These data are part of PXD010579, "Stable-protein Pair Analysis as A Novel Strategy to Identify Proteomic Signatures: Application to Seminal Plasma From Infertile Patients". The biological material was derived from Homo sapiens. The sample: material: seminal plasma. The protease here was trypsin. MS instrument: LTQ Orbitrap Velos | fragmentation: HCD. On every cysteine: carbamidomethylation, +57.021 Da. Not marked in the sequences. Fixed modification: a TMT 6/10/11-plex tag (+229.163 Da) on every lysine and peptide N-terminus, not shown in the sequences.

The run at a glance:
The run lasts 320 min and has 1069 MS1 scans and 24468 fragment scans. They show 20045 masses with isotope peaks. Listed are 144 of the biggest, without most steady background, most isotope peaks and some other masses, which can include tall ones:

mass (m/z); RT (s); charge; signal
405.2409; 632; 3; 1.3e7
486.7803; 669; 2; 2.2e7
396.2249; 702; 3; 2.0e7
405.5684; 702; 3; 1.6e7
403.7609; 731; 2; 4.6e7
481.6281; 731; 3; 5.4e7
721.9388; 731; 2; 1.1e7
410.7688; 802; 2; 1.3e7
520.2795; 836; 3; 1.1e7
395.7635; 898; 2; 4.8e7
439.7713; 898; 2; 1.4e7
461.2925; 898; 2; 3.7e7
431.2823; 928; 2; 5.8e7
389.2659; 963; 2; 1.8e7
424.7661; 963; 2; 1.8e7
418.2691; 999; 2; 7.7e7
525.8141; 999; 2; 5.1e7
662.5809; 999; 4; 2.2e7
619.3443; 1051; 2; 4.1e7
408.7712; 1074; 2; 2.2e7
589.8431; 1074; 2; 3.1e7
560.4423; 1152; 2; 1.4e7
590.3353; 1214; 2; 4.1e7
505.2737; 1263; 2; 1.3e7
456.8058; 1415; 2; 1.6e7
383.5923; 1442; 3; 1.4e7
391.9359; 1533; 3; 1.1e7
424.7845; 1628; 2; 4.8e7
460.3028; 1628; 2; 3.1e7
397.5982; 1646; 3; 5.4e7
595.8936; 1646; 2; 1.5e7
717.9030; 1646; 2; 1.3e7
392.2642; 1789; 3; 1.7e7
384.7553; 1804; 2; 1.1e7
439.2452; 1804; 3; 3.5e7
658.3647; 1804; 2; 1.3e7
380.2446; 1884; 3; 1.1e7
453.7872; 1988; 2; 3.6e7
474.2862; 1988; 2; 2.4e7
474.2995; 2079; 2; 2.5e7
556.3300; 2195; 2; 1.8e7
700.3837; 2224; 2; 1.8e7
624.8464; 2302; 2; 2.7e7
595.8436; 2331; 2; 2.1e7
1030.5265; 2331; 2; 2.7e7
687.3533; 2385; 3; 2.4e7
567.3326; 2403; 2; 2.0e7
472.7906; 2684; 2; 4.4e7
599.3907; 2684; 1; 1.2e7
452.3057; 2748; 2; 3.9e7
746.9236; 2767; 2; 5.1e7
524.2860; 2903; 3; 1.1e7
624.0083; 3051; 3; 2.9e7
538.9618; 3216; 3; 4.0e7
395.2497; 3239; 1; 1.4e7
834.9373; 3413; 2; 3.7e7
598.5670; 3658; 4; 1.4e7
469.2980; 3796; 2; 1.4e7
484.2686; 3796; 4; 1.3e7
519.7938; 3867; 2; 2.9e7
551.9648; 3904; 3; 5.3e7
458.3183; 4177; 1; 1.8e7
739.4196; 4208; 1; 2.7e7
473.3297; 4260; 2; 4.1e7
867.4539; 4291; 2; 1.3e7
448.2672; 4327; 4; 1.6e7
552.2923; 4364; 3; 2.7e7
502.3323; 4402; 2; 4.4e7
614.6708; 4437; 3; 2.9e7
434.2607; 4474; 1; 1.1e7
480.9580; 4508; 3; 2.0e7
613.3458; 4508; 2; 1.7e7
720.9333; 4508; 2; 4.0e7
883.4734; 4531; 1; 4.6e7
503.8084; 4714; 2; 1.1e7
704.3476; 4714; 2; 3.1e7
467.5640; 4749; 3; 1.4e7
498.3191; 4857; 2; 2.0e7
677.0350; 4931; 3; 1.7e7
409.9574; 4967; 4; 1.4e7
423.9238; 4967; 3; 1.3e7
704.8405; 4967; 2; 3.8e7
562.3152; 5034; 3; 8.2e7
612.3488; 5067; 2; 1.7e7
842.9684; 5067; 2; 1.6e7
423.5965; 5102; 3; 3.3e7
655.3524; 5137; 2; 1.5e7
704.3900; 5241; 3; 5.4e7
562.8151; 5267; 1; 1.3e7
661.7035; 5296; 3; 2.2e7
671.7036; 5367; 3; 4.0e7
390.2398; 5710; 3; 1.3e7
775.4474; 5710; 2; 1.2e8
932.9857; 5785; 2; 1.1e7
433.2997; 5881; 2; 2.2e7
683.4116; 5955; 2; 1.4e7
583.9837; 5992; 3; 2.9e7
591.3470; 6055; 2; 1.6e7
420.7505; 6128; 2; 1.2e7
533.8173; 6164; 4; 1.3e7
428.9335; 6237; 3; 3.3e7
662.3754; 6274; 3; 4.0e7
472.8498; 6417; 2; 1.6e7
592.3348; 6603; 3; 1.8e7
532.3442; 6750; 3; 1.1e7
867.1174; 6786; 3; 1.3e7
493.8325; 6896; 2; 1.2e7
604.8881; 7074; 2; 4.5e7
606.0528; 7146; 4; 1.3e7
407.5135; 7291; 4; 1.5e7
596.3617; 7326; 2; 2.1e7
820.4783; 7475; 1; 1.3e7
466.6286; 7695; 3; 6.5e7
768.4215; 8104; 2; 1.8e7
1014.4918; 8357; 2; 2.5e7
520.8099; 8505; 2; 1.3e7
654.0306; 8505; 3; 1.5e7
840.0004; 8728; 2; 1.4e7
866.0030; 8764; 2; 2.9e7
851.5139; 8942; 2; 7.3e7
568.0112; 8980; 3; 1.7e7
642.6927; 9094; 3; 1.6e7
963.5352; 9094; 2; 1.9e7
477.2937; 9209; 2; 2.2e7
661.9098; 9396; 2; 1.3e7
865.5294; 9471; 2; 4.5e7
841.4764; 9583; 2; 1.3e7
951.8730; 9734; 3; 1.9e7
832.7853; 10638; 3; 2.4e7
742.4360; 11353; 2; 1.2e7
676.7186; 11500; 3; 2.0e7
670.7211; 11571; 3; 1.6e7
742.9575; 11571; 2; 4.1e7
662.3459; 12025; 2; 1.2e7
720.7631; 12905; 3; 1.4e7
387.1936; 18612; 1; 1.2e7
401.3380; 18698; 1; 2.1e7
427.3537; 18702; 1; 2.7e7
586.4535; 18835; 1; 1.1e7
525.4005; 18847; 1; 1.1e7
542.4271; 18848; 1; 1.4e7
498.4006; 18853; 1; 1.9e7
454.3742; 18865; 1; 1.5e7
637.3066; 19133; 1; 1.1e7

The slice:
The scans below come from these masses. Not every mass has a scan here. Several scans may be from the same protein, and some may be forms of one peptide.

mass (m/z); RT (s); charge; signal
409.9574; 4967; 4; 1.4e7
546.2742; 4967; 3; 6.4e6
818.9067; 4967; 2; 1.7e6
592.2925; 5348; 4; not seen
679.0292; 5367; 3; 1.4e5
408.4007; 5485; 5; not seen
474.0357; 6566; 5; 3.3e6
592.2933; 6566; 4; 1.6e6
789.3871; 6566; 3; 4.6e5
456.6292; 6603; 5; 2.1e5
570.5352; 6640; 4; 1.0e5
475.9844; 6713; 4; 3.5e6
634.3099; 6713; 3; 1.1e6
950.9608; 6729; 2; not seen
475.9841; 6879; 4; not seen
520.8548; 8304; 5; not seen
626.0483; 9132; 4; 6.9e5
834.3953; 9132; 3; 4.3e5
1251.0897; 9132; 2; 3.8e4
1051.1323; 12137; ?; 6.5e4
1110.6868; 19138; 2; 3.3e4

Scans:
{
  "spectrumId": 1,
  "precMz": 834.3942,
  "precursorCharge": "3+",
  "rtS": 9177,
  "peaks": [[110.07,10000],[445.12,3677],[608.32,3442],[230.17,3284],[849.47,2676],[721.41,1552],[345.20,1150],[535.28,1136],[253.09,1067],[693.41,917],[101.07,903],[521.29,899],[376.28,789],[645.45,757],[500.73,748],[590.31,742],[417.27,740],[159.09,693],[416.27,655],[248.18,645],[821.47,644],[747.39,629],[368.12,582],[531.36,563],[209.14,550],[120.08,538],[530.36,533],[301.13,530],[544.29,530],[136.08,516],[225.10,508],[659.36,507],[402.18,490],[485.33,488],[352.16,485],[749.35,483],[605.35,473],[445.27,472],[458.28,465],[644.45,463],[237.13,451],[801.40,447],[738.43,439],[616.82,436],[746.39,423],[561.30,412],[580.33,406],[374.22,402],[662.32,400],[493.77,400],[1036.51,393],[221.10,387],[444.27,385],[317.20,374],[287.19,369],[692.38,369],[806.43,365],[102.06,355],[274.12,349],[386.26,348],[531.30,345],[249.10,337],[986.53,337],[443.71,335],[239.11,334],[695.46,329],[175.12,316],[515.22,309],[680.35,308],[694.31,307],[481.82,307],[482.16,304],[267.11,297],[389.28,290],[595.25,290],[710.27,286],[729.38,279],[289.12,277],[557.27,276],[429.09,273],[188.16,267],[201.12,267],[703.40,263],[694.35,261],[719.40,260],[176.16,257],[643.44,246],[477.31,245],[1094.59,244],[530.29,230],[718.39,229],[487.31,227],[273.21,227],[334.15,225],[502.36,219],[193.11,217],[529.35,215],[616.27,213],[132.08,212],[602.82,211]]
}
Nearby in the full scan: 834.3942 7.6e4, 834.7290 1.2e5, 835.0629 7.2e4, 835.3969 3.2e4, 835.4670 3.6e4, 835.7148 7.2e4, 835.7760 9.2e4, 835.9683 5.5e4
Sequence: GSFSIQHTYHVDINDHDWT
Estimated probability: 0.99
Also possible: nothing close
Peak labels: 287.19 [b1]; 374.22 [b2]; 521.29 [b3]; 608.32 [b4]; 721.41 [b5]; 849.47 [b6]; 986.53 [b7]; 493.77 [b7++]; 544.29 [b8++]; 694.35 [b10++]; 801.40 [b12++]; 102.06 [y1-H2O]; 590.31 [b4-H2O]; 703.40 [b5-H2O]; 535.28 [b8-H2O++]; 616.82 [b9-H2O++]; 580.33 [a4]; 693.41 [a5]; 821.47 [a6]; 352.16 [internal HVD]; 368.12 [internal DHD]; 402.18 [internal HTY]; 482.16 [internal NDHD]; 515.22 [internal YHVD]; 101.07 [Imm-Q]; 110.07 [Imm-H]; 120.08 [Imm-F]; 136.08 [Imm-Y]; 159.09 [Imm-W]; 230.17 [intact tag]

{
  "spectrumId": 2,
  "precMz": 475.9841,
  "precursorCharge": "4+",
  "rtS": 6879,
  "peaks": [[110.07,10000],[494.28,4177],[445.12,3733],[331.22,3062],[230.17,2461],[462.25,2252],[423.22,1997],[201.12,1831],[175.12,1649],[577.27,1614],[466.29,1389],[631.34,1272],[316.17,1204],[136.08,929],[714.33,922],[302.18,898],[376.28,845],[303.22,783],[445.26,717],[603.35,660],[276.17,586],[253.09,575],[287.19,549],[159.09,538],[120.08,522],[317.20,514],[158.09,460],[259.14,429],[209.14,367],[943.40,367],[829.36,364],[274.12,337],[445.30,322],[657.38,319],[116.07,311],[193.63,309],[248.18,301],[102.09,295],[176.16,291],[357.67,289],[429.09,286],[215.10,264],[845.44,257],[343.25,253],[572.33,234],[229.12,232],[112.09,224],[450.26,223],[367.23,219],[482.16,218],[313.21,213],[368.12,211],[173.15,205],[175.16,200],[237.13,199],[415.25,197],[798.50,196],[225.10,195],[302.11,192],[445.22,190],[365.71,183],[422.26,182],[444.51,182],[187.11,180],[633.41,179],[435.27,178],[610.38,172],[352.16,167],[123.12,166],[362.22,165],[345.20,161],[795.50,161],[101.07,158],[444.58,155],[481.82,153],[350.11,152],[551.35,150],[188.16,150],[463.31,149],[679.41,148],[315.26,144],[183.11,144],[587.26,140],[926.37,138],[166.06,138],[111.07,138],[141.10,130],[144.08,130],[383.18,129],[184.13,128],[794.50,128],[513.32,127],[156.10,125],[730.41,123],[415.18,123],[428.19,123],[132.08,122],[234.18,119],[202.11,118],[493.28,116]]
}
Sequence: TYHVDINDHDWTR
Estimated probability: 0.99
Also possible: nothing close
Peak labels: 175.12 [y1]; 276.17 [y2]; 462.25 [y3]; 577.27 [y4]; 714.33 [y5]; 357.67 [y5++]; 829.36 [y6]; 415.18 [y6++]; 943.40 [y7]; 331.22 [b1]; 494.28 [b2]; 631.34 [b3]; 316.17 [b3++]; 730.41 [b4]; 365.71 [b4++]; 845.44 [b5]; 423.22 [b5++]; 158.09 [y1-NH3]; 259.14 [y2-NH3]; 445.22 [y3-NH3]; 926.37 [y7-NH3]; 303.22 [a1]; 466.29 [a2]; 603.35 [a3]; 187.11 [internal VD-CO]; 201.12 [internal DI-CO]; 209.14 [internal HV-CO]; 215.10 [internal VD]; 225.10 [internal DH-CO]; 229.12 [internal DI]; 237.13 [internal HV]; 253.09 [internal DH]; 274.12 [internal DW-CO]; 302.11 [internal DW]; 352.16 [internal HVD]; 368.12 [internal DHD]; 482.16 [internal NDHD]; 110.07 [Imm-H]; 112.09 [Imm-R-NH3]; 136.08 [Imm-Y]; 159.09 [Imm-W]; 230.17 [intact tag]

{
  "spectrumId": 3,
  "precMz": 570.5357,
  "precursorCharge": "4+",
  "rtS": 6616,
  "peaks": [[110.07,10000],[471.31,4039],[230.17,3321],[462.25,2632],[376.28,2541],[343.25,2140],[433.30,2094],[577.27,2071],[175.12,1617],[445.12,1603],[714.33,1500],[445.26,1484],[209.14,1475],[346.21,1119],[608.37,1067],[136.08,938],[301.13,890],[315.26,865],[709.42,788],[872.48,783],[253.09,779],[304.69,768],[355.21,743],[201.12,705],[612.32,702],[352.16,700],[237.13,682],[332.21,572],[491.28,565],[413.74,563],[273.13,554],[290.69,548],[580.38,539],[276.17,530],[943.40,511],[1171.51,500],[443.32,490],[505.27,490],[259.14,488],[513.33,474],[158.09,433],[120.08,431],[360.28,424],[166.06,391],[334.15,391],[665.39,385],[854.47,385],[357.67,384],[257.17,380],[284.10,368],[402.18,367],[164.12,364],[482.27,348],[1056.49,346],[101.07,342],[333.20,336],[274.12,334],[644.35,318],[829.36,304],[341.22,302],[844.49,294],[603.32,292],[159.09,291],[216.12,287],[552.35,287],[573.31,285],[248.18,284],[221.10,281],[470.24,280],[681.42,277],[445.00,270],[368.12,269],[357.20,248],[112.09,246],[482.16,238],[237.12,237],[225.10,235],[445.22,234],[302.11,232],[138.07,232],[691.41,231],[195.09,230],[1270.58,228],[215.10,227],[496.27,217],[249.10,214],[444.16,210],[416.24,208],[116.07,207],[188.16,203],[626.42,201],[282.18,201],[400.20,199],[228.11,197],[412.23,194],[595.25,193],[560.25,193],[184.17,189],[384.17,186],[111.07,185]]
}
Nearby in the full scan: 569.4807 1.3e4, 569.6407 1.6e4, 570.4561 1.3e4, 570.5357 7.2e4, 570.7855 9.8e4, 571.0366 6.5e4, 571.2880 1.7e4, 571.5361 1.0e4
Relative to scan 2, the neutral mass is about 378.21 Da heavier. The peaks in common include that scan's y1, y2, y3, y4, y5, y5++, y6 and y7. Shifted by that mass, divided by the ion's charge: that scan's b1 to 709.42 (b4 here), b2 to 872.48 (b5 here), b3++ to 505.27 (b6++ here), b5++ to 612.32 (b8++ here).
Sequence: IQHTYHVDINDHDWTR
Estimated probability: 0.99
Also possible: nothing close
Peak labels: 175.12 [y1]; 276.17 [y2]; 462.25 [y3]; 577.27 [y4]; 714.33 [y5]; 357.67 [y5++]; 829.36 [y6]; 943.40 [y7]; 1056.49 [y8]; 1171.51 [y9]; 1270.58 [y10]; 343.25 [b1]; 471.31 [b2]; 608.37 [b3]; 304.69 [b3++]; 709.42 [b4]; 355.21 [b4++]; 872.48 [b5]; 505.27 [b6++]; 612.32 [b8++]; 158.09 [y1-NH3]; 259.14 [y2-NH3]; 445.22 [y3-NH3]; 560.25 [y4-NH3]; 691.41 [b4-H2O]; 346.21 [b4-H2O++]; 854.47 [b5-H2O]; 496.27 [b6-H2O++]; 603.32 [b8-H2O++]; 315.26 [a1]; 443.32 [a2]; 580.38 [a3]; 681.42 [a4]; 844.49 [a5]; 209.14 [internal HV-CO]; 215.10 [internal VD]; 225.10 [internal DH-CO]; 237.13 [internal HV]; 253.09 [internal DH]; 273.13 [internal YH-CO]; 274.12 [internal DW-CO]; 301.13 [internal YH]; 302.11 [internal DW]; 352.16 [internal HVD]; 368.12 [internal DHD]; 384.17 [internal HTY-H2O]; 400.20 [internal YHV]; 402.18 [internal HTY]; 482.16 [internal NDHD]; 101.07 [Imm-Q]; 110.07 [Imm-H]; 112.09 [Imm-R-NH3]; 136.08 [Imm-Y]; 159.09 [Imm-W]; 230.17 [intact tag]

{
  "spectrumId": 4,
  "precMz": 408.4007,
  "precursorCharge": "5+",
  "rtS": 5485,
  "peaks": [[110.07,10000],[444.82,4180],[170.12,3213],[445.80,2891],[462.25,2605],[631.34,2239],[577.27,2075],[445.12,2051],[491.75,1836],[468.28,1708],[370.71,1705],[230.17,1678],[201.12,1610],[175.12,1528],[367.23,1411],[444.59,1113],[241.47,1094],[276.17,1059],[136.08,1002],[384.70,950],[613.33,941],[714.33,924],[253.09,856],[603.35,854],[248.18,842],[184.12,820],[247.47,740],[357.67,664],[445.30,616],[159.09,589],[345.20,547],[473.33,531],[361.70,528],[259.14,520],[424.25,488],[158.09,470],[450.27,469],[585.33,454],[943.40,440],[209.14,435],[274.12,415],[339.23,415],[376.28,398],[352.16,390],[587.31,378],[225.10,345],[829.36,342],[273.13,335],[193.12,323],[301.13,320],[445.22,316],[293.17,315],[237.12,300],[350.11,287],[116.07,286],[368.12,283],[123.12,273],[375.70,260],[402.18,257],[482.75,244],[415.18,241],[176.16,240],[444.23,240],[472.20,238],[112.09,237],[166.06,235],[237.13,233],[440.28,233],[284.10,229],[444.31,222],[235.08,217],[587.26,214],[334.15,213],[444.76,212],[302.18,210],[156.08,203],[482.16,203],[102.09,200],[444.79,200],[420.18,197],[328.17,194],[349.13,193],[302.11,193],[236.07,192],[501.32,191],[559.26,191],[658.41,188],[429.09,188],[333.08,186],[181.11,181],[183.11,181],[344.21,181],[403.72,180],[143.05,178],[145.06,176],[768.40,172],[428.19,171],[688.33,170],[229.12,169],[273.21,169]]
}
Against scan 2, this peptide measures about 137.06 Da heavier. Recurring here: that scan's y2, y3, y4, y5, y5++, y6, y6++ and y7. Moved by the same mass, divided by the ion's charge: that scan's b1 to 468.28 (b2 here), b2 to 631.34 (b3 here), b3 to 768.40 (b4 here), b3++ to 384.70 (b4++ here), b5++ to 491.75 (b6++ here).
Sequence: HTYHVDINDHDWTR
Estimated probability: 0.99
Also possible: nothing close
Peak labels: 175.12 [y1]; 276.17 [y2]; 462.25 [y3]; 577.27 [y4]; 714.33 [y5]; 357.67 [y5++]; 829.36 [y6]; 415.18 [y6++]; 943.40 [y7]; 472.20 [y7++]; 367.23 [b1]; 184.12 [b1++]; 468.28 [b2]; 631.34 [b3]; 768.40 [b4]; 384.70 [b4++]; 491.75 [b6++]; 328.17 [b6+++]; 158.09 [y1-NH3]; 259.14 [y2-NH3]; 444.23 [y3-H2O]; 445.22 [y3-NH3]; 559.26 [y4-H2O]; 450.27 [b2-H2O]; 613.33 [b3-H2O]; 375.70 [b4-H2O++]; 482.75 [b6-H2O++]; 339.23 [a1]; 440.28 [a2]; 603.35 [a3]; 201.12 [internal DI-CO]; 209.14 [internal HV-CO]; 225.10 [internal DH-CO]; 229.12 [internal DI]; 237.13 [internal HV]; 253.09 [internal DH]; 273.13 [internal YH-CO]; 274.12 [internal DW-CO]; 301.13 [internal YH]; 302.11 [internal DW]; 352.16 [internal HVD]; 368.12 [internal DHD]; 402.18 [internal TYH]; 482.16 [internal NDHD]; 110.07 [Imm-H]; 112.09 [Imm-R-NH3]; 136.08 [Imm-Y]; 159.09 [Imm-W]; 230.17 [intact tag]

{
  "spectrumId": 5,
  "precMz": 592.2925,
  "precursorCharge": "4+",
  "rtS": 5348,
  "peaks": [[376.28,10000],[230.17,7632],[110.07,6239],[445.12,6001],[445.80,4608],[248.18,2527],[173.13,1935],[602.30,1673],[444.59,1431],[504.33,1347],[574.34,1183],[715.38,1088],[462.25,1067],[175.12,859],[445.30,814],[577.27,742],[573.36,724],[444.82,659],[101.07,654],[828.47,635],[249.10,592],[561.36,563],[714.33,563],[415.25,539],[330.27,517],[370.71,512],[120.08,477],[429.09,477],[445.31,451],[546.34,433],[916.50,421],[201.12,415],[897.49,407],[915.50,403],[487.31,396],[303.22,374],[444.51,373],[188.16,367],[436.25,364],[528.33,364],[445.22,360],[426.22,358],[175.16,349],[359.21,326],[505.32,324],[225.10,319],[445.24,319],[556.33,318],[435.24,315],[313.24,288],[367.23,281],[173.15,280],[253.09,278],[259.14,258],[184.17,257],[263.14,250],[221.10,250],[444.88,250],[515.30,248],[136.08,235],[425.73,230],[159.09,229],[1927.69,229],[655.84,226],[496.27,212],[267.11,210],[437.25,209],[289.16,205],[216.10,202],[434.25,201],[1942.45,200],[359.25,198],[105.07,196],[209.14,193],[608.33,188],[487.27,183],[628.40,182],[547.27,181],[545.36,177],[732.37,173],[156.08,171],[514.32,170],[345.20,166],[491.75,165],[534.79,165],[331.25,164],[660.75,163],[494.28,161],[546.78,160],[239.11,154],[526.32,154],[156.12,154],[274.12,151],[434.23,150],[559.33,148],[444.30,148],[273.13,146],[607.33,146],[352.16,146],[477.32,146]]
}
Sequence: SIQHTYHVDINDHDWTR
Estimated probability: 0.45
Also possible: nothing close
Peak labels: 175.12 [y1]; 462.25 [y3]; 577.27 [y4]; 714.33 [y5]; 655.84 [b9++]; 259.14 [y2-NH3]; 445.22 [y3-NH3]; 101.07 [Imm-Q]; 110.07 [Imm-H]; 136.08 [Imm-Y]; 159.09 [Imm-W]; 230.17 [intact tag]

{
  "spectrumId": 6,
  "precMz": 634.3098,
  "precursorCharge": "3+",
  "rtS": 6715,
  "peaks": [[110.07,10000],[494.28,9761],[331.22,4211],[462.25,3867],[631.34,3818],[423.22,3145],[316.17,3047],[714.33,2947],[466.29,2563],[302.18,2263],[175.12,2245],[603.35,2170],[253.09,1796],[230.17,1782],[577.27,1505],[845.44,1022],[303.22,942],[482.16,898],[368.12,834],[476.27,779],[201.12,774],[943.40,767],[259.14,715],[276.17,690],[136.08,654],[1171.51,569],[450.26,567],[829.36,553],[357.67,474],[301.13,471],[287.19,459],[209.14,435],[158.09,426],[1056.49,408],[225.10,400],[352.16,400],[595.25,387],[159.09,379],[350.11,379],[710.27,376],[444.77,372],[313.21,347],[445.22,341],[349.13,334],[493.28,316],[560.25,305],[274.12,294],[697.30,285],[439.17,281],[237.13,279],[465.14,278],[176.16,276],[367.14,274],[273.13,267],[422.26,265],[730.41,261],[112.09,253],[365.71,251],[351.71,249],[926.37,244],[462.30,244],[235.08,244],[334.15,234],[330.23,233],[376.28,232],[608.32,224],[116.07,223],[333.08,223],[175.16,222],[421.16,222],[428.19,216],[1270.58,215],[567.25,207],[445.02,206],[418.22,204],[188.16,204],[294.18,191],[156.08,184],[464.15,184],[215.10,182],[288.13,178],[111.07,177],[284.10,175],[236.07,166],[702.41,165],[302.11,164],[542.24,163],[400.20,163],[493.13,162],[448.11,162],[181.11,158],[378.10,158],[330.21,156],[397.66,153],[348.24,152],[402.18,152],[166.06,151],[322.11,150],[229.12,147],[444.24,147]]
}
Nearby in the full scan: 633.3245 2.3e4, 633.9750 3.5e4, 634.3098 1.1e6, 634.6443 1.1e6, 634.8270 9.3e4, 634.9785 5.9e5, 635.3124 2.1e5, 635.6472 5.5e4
The same neutral mass as scan 2, in a different charge state, but 3 min earlier. Shared peaks include that scan's y1, y2, y3, y4, y5, y5++, y6 and y7.
Sequence: TYHVDINDHDWTR
Estimated probability: 0.99
Also possible: nothing close
Peak labels: 175.12 [y1]; 276.17 [y2]; 462.25 [y3]; 577.27 [y4]; 714.33 [y5]; 357.67 [y5++]; 829.36 [y6]; 943.40 [y7]; 1056.49 [y8]; 1171.51 [y9]; 1270.58 [y10]; 331.22 [b1]; 494.28 [b2]; 631.34 [b3]; 316.17 [b3++]; 730.41 [b4]; 365.71 [b4++]; 845.44 [b5]; 423.22 [b5++]; 158.09 [y1-NH3]; 259.14 [y2-NH3]; 444.24 [y3-H2O]; 445.22 [y3-NH3]; 560.25 [y4-NH3]; 697.30 [y5-NH3]; 926.37 [y7-NH3]; 476.27 [b2-H2O]; 303.22 [a1]; 466.29 [a2]; 603.35 [a3]; 702.41 [a4]; 201.12 [internal DI-CO]; 209.14 [internal HV-CO]; 215.10 [internal VD]; 225.10 [internal DH-CO]; 229.12 [internal DI]; 237.13 [internal HV]; 253.09 [internal DH]; 273.13 [internal YH-CO]; 274.12 [internal DW-CO]; 288.13 [internal WT]; 301.13 [internal YH]; 302.11 [internal DW]; 352.16 [internal HVD]; 367.14 [internal NDH]; 368.12 [internal DHD]; 400.20 [internal YHV]; 439.17 [internal HDW]; 482.16 [internal NDHD]; 110.07 [Imm-H]; 112.09 [Imm-R-NH3]; 136.08 [Imm-Y]; 159.09 [Imm-W]; 230.17 [intact tag]

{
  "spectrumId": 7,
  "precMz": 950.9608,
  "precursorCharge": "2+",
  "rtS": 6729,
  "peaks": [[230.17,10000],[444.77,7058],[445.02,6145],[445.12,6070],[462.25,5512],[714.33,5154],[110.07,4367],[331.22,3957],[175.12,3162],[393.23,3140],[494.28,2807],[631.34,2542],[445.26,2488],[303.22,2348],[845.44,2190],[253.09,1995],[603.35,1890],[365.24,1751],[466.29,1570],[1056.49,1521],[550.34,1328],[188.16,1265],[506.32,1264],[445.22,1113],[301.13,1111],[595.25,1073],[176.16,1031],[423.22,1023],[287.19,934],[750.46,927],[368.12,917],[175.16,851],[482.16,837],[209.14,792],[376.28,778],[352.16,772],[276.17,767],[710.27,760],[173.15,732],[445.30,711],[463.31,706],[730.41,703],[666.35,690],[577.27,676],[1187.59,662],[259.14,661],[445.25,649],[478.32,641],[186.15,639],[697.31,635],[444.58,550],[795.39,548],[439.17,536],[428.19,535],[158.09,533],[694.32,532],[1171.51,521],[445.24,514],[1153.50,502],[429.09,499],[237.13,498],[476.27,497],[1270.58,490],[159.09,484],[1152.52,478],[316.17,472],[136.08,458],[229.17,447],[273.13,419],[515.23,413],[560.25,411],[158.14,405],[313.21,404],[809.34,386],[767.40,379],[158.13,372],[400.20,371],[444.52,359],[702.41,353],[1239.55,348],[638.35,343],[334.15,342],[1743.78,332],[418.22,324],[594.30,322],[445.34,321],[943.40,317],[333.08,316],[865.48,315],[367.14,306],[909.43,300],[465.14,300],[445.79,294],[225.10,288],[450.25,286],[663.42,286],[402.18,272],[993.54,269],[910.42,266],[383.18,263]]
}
Same neutral mass as scan 2, at another charge, but 2 min earlier. Shared peaks include scan 2's b4, b5, y1, y2, y3, y4, y5 and y7.
Sequence: TYHVDINDHDWTR
Estimated probability: 0.99
Also possible: nothing close
Peak labels: 175.12 [y1]; 276.17 [y2]; 462.25 [y3]; 577.27 [y4]; 714.33 [y5]; 943.40 [y7]; 1056.49 [y8]; 1171.51 [y9]; 1270.58 [y10]; 331.22 [b1]; 494.28 [b2]; 631.34 [b3]; 730.41 [b4]; 845.44 [b5]; 1187.59 [b8]; 594.30 [b8++]; 158.09 [y1-NH3]; 259.14 [y2-NH3]; 445.22 [y3-NH3]; 560.25 [y4-NH3]; 697.31 [y5-NH3]; 1153.50 [y9-H2O]; 476.27 [b2-H2O]; 303.22 [a1]; 466.29 [a2]; 603.35 [a3]; 702.41 [a4]; 352.16 [internal HVD]; 367.14 [internal NDH]; 368.12 [internal DHD]; 400.20 [internal YHV]; 439.17 [internal HDW]; 482.16 [internal NDHD]; 515.23 [internal YHVD]; 110.07 [Imm-H]; 136.08 [Imm-Y]; 159.09 [Imm-W]; 230.17 [intact tag]

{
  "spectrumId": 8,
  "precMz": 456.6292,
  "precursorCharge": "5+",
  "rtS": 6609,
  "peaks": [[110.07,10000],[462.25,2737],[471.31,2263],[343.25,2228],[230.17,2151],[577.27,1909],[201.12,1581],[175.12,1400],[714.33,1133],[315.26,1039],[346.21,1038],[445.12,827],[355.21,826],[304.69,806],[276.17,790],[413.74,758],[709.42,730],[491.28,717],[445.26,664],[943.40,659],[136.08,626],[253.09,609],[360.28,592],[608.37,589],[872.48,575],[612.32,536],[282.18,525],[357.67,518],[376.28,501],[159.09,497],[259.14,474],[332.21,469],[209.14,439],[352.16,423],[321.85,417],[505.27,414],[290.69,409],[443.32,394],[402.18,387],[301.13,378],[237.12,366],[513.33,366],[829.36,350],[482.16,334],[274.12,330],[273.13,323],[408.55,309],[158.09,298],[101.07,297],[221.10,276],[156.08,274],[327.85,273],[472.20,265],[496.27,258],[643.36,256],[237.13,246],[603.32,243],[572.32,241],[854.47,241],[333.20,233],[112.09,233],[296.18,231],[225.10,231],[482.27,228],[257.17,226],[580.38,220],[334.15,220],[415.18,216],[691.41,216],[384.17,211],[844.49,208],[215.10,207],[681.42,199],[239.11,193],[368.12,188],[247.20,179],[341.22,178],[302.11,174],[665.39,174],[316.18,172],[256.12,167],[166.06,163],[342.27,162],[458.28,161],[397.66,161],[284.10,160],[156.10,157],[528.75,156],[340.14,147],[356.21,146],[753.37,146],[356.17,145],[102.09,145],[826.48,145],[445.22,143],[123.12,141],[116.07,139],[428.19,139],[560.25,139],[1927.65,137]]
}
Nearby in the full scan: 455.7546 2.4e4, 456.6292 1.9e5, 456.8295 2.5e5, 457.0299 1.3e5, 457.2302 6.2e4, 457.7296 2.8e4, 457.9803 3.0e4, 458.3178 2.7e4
Same neutral mass as scan 3, in a different charge state and at about the same time. The peaks in common include scan 3's y1, y2, y3, y4, y5, y5++, y6 and y7.
Sequence: IQHTYHVDINDHDWTR
Estimated probability: 0.99
Also possible: nothing close
Peak labels: 175.12 [y1]; 276.17 [y2]; 462.25 [y3]; 577.27 [y4]; 714.33 [y5]; 357.67 [y5++]; 829.36 [y6]; 415.18 [y6++]; 943.40 [y7]; 472.20 [y7++]; 528.75 [y8++]; 343.25 [b1]; 471.31 [b2]; 608.37 [b3]; 304.69 [b3++]; 709.42 [b4]; 355.21 [b4++]; 872.48 [b5]; 505.27 [b6++]; 612.32 [b8++]; 408.55 [b8+++]; 158.09 [y1-NH3]; 259.14 [y2-NH3]; 445.22 [y3-NH3]; 560.25 [y4-NH3]; 296.18 [b3-NH3++]; 691.41 [b4-H2O]; 346.21 [b4-H2O++]; 854.47 [b5-H2O]; 496.27 [b6-H2O++]; 603.32 [b8-H2O++]; 315.26 [a1]; 443.32 [a2]; 580.38 [a3]; 681.42 [a4]; 844.49 [a5]; 209.14 [internal HV-CO]; 215.10 [internal VD]; 221.10 [internal HT-H2O]; 225.10 [internal DH-CO]; 237.13 [internal HV]; 239.11 [internal HT]; 253.09 [internal DH]; 273.13 [internal YH-CO]; 274.12 [internal DW-CO]; 301.13 [internal YH]; 302.11 [internal DW]; 352.16 [internal HVD]; 368.12 [internal DHD]; 384.17 [internal HTY-H2O]; 402.18 [internal HTY]; 482.16 [internal NDHD]; 101.07 [Imm-Q]; 110.07 [Imm-H]; 112.09 [Imm-R-NH3]; 136.08 [Imm-Y]; 159.09 [Imm-W]; 230.17 [intact tag]

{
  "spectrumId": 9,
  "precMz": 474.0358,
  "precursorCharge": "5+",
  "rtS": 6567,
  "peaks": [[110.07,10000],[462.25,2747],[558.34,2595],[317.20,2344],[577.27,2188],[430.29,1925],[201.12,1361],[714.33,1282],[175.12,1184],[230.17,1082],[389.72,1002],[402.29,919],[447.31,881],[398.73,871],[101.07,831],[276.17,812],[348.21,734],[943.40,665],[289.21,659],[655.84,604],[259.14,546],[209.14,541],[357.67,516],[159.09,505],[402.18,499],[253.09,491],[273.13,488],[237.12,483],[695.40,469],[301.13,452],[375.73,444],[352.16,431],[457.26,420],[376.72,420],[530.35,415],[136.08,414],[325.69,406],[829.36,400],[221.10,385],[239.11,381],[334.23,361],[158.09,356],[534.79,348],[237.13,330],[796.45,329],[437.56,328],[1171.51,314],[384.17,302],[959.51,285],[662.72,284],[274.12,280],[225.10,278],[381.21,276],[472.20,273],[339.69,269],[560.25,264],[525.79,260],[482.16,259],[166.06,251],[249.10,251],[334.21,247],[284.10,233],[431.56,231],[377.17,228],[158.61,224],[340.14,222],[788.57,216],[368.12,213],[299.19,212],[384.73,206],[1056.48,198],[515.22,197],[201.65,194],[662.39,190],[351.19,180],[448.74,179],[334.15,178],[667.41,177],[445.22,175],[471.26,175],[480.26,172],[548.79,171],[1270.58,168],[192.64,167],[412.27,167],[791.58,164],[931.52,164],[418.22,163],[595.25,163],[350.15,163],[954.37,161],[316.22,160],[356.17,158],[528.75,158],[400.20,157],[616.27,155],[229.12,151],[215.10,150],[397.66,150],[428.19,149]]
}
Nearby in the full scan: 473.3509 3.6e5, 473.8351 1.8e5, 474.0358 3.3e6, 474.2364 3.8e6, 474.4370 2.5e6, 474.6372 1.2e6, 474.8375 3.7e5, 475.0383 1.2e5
Compared with scan 3, the neutral mass is about 87.03 Da heavier. The peaks in common include that scan's y4, y5, y5++, y6, y7, y8, y9 and y10. Shifted by that mass, divided by the ion's charge: scan 3's b1 to 430.29 (b2 here), b2 to 558.34 (b3 here), b3 to 695.40 (b4 here), b3++ to 348.21 (b4++ here), b4 to 796.45 (b5 here).
Sequence: SIQHTYHVDINDHDWTR
Estimated probability: 0.99
Also possible: nothing close
Peak labels: 175.12 [y1]; 276.17 [y2]; 462.25 [y3]; 577.27 [y4]; 714.33 [y5]; 357.67 [y5++]; 829.36 [y6]; 943.40 [y7]; 472.20 [y7++]; 1056.48 [y8]; 528.75 [y8++]; 1171.51 [y9]; 1270.58 [y10]; 317.20 [b1]; 430.29 [b2]; 558.34 [b3]; 695.40 [b4]; 348.21 [b4++]; 796.45 [b5]; 398.73 [b5++]; 959.51 [b6]; 480.26 [b6++]; 548.79 [b7++]; 655.84 [b9++]; 437.56 [b9+++]; 158.09 [y1-NH3]; 259.14 [y2-NH3]; 445.22 [y3-NH3]; 560.25 [y4-NH3]; 412.27 [b2-H2O]; 339.69 [b4-NH3++]; 389.72 [b5-H2O++]; 471.26 [b6-H2O++]; 289.21 [a1]; 402.29 [a2]; 530.35 [a3]; 667.41 [a4]; 931.52 [a6]; 201.12 [internal DI-CO]; 209.14 [internal HV-CO]; 215.10 [internal VD]; 221.10 [internal HT-H2O]; 225.10 [internal DH-CO]; 229.12 [internal DI]; 237.13 [internal HV]; 239.11 [internal HT]; 253.09 [internal DH]; 273.13 [internal YH-CO]; 301.13 [internal YH]; 352.16 [internal HVD]; 368.12 [internal DHD]; 384.17 [internal HTY-H2O]; 400.20 [internal YHV]; 402.18 [internal HTY]; 482.16 [internal NDHD]; 515.22 [internal YHVD]; 101.07 [Imm-Q]; 110.07 [Imm-H]; 136.08 [Imm-Y]; 159.09 [Imm-W]; 230.17 [intact tag]

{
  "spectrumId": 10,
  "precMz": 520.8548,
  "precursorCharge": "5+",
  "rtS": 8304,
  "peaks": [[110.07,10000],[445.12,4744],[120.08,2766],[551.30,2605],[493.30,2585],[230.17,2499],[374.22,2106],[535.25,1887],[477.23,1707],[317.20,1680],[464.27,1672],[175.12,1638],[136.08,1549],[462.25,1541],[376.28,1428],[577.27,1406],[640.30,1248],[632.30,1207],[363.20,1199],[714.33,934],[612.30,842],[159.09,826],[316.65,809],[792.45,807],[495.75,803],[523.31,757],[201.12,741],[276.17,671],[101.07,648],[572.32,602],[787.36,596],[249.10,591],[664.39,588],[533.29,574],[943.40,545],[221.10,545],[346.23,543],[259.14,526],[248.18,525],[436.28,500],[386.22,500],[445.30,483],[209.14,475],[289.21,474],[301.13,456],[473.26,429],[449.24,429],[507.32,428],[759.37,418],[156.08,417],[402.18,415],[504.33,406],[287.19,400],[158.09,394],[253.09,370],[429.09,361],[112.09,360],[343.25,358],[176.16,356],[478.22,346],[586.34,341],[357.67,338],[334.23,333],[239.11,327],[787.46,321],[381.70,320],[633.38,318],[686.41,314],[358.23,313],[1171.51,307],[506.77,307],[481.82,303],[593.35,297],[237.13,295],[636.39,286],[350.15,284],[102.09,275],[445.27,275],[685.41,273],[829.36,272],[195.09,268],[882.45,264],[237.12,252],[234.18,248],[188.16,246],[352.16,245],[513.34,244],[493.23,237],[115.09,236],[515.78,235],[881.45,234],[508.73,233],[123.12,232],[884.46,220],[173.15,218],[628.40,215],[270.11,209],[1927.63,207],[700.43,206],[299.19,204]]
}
Compared with scan 9, this peptide measures about 234.09 Da heavier. The peaks in common include that scan's y2, y3, y4, y5, y5++, y6, y7 and y9. Shifted by that mass, divided by the ion's charge: that scan's b2 to 664.39 (b4 here), b3 to 792.45 (b5 here), b5++ to 515.78 (b7++ here).
Sequence: SFSIQHTYHVDINDHDWTR
Estimated probability: 0.99
Also possible: nothing close
Peak labels: 175.12 [y1]; 276.17 [y2]; 462.25 [y3]; 577.27 [y4]; 714.33 [y5]; 357.67 [y5++]; 829.36 [y6]; 943.40 [y7]; 1171.51 [y9]; 317.20 [b1]; 464.27 [b2]; 551.30 [b3]; 664.39 [b4]; 792.45 [b5]; 515.78 [b7++]; 158.09 [y1-NH3]; 259.14 [y2-NH3]; 533.29 [b3-H2O]; 506.77 [b7-H2O++]; 289.21 [a1]; 436.28 [a2]; 523.31 [a3]; 636.39 [a4]; 201.12 [internal SI]; 209.14 [internal HV-CO]; 221.10 [internal HT-H2O]; 237.13 [internal HV]; 239.11 [internal HT]; 253.09 [internal DH]; 301.13 [internal YH]; 352.16 [internal HVD]; 402.18 [internal HTY]; 101.07 [Imm-Q]; 110.07 [Imm-H]; 112.09 [Imm-R-NH3]; 120.08 [Imm-F]; 136.08 [Imm-Y]; 159.09 [Imm-W]; 230.17 [intact tag]

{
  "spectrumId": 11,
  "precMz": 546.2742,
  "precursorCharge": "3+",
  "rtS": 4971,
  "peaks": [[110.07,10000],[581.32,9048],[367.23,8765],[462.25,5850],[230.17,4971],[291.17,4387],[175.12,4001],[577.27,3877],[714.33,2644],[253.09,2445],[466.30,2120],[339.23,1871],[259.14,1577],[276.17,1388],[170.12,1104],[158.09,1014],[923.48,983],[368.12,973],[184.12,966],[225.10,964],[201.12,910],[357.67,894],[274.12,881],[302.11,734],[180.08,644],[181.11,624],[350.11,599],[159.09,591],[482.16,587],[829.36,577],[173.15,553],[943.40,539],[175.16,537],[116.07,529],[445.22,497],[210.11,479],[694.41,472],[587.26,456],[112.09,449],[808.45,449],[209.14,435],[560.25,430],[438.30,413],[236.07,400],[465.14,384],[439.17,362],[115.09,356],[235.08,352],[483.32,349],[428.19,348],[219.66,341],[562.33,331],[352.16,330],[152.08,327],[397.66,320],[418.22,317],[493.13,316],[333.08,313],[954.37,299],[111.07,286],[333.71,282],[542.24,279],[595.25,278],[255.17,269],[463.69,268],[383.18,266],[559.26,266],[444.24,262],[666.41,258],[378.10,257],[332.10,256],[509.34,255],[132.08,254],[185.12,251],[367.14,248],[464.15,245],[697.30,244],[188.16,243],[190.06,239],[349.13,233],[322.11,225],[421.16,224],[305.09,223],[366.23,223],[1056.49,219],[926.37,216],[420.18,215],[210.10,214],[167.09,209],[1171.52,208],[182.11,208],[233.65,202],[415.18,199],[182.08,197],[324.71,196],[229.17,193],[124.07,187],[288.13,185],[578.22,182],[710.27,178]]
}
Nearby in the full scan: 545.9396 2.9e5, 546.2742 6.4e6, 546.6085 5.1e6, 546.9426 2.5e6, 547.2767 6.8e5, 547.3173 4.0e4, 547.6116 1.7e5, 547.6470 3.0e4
Against scan 7, this peptide measures about 264.11 Da lighter. Shared peaks include that scan's y1, y2, y3, y4, y5, y7, y8 and y9. Moved by the same mass: scan 7's b3 to 367.23 (b1 here), b4 to 466.30 (b2 here), b5 to 581.32 (b3 here), b8 to 923.48 (b6 here).
Sequence: HVDINDHDWTR
Estimated probability: 0.99
Also possible: nothing close
Peak labels: 175.12 [y1]; 276.17 [y2]; 462.25 [y3]; 577.27 [y4]; 714.33 [y5]; 357.67 [y5++]; 829.36 [y6]; 415.18 [y6++]; 943.40 [y7]; 1056.49 [y8]; 1171.52 [y9]; 367.23 [b1]; 184.12 [b1++]; 466.30 [b2]; 233.65 [b2++]; 581.32 [b3]; 291.17 [b3++]; 694.41 [b4]; 808.45 [b5]; 923.48 [b6]; 158.09 [y1-NH3]; 259.14 [y2-NH3]; 444.24 [y3-H2O]; 445.22 [y3-NH3]; 559.26 [y4-H2O]; 560.25 [y4-NH3]; 697.30 [y5-NH3]; 926.37 [y7-NH3]; 463.69 [y7-NH3++]; 339.23 [a1]; 438.30 [a2]; 666.41 [a4]; 225.10 [internal DH-CO]; 253.09 [internal DH]; 274.12 [internal DW-CO]; 288.13 [internal WT]; 302.11 [internal DW]; 367.14 [internal NDH]; 368.12 [internal DHD]; 439.17 [internal HDW]; 482.16 [internal NDHD]; 110.07 [Imm-H]; 112.09 [Imm-R-NH3]; 159.09 [Imm-W]; 230.17 [intact tag]

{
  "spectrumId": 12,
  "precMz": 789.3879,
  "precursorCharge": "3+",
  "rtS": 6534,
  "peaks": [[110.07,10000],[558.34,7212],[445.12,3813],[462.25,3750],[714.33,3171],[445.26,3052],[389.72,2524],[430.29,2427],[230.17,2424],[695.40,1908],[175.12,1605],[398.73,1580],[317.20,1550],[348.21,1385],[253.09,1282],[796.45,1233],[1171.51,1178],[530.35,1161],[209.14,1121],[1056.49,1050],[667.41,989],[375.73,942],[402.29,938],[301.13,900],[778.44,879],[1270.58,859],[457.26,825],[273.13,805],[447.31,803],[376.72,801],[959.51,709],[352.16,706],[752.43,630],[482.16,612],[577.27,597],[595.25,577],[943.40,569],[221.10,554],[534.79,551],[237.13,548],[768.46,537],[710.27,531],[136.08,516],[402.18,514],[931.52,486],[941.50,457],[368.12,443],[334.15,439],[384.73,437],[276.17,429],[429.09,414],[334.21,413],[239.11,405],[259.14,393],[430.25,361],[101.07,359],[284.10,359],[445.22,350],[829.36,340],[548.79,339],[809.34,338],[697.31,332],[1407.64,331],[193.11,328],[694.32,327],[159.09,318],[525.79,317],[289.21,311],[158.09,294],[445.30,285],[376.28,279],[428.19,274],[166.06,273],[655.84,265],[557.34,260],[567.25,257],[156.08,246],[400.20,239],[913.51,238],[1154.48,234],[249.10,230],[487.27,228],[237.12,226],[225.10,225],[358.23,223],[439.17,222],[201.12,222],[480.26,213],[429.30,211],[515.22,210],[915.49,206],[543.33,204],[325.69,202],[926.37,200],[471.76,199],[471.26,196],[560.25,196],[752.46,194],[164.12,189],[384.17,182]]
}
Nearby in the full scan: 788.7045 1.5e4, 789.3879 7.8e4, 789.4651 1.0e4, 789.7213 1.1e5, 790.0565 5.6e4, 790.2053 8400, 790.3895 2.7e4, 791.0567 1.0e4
The same neutral mass as scan 9, in a different charge state. The peaks in common include scan 9's y3, y4, y5, y6, y7, y8, y9 and y10.
Sequence: SIQHTYHVDINDHDWTR
Estimated probability: 0.99
Also possible: nothing close
Peak labels: 175.12 [y1]; 276.17 [y2]; 462.25 [y3]; 577.27 [y4]; 714.33 [y5]; 829.36 [y6]; 943.40 [y7]; 1056.49 [y8]; 1171.51 [y9]; 1270.58 [y10]; 1407.64 [y11]; 317.20 [b1]; 430.29 [b2]; 558.34 [b3]; 695.40 [b4]; 348.21 [b4++]; 796.45 [b5]; 398.73 [b5++]; 959.51 [b6]; 480.26 [b6++]; 548.79 [b7++]; 655.84 [b9++]; 158.09 [y1-NH3]; 259.14 [y2-NH3]; 445.22 [y3-NH3]; 560.25 [y4-NH3]; 697.31 [y5-NH3]; 926.37 [y7-NH3]; 1154.48 [y9-NH3]; 778.44 [b5-H2O]; 389.72 [b5-H2O++]; 941.50 [b6-H2O]; 471.26 [b6-H2O++]; 289.21 [a1]; 402.29 [a2]; 530.35 [a3]; 667.41 [a4]; 768.46 [a5]; 931.52 [a6]; 209.14 [internal HV-CO]; 221.10 [internal HT-H2O]; 225.10 [internal DH-CO]; 237.13 [internal HV]; 239.11 [internal HT]; 253.09 [internal DH]; 273.13 [internal YH-CO]; 301.13 [internal YH]; 352.16 [internal HVD]; 368.12 [internal DHD]; 384.17 [internal HTY-H2O]; 400.20 [internal YHV]; 402.18 [internal HTY]; 439.17 [internal HDW]; 482.16 [internal NDHD]; 515.22 [internal YHVD]; 101.07 [Imm-Q]; 110.07 [Imm-H]; 136.08 [Imm-Y]; 159.09 [Imm-W]; 230.17 [intact tag]; 471.76 [b6-H2O++ isotope]

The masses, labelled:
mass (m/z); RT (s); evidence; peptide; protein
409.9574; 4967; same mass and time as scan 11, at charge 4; HVDINDHDWTR; SEMG2
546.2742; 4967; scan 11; HVDINDHDWTR; SEMG2
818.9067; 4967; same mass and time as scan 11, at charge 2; HVDINDHDWTR; SEMG2
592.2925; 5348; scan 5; SIQHTYHVDINDHDWTR (only a guess); SEMG2, if the peptide is right
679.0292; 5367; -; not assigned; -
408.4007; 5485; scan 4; HTYHVDINDHDWTR; SEMG2
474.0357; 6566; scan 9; SIQHTYHVDINDHDWTR; SEMG2
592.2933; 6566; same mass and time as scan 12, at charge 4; SIQHTYHVDINDHDWTR; SEMG2
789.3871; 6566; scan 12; SIQHTYHVDINDHDWTR; SEMG2
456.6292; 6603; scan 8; IQHTYHVDINDHDWTR; SEMG2
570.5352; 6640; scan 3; IQHTYHVDINDHDWTR; SEMG2
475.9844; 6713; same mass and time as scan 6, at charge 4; TYHVDINDHDWTR; SEMG2
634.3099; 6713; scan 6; TYHVDINDHDWTR; SEMG2
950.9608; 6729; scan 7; TYHVDINDHDWTR; SEMG2
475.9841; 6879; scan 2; TYHVDINDHDWTR; SEMG2
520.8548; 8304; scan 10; SFSIQHTYHVDINDHDWTR; SEMG2
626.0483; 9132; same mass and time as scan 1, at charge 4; GSFSIQHTYHVDINDHDWT; SEMG2
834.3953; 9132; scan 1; GSFSIQHTYHVDINDHDWT; SEMG2
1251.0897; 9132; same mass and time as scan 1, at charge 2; GSFSIQHTYHVDINDHDWT; SEMG2
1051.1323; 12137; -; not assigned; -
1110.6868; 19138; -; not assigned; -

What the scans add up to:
- Scans 1, 2, 3, 4, 6, 7, 8, 9, 10, 11 and 12: 7 peptides of Semenogelin-2 (SEMG2, Q02383). These scans cover residues 61-80 of its 582 residues. Scan 5 may belong here too.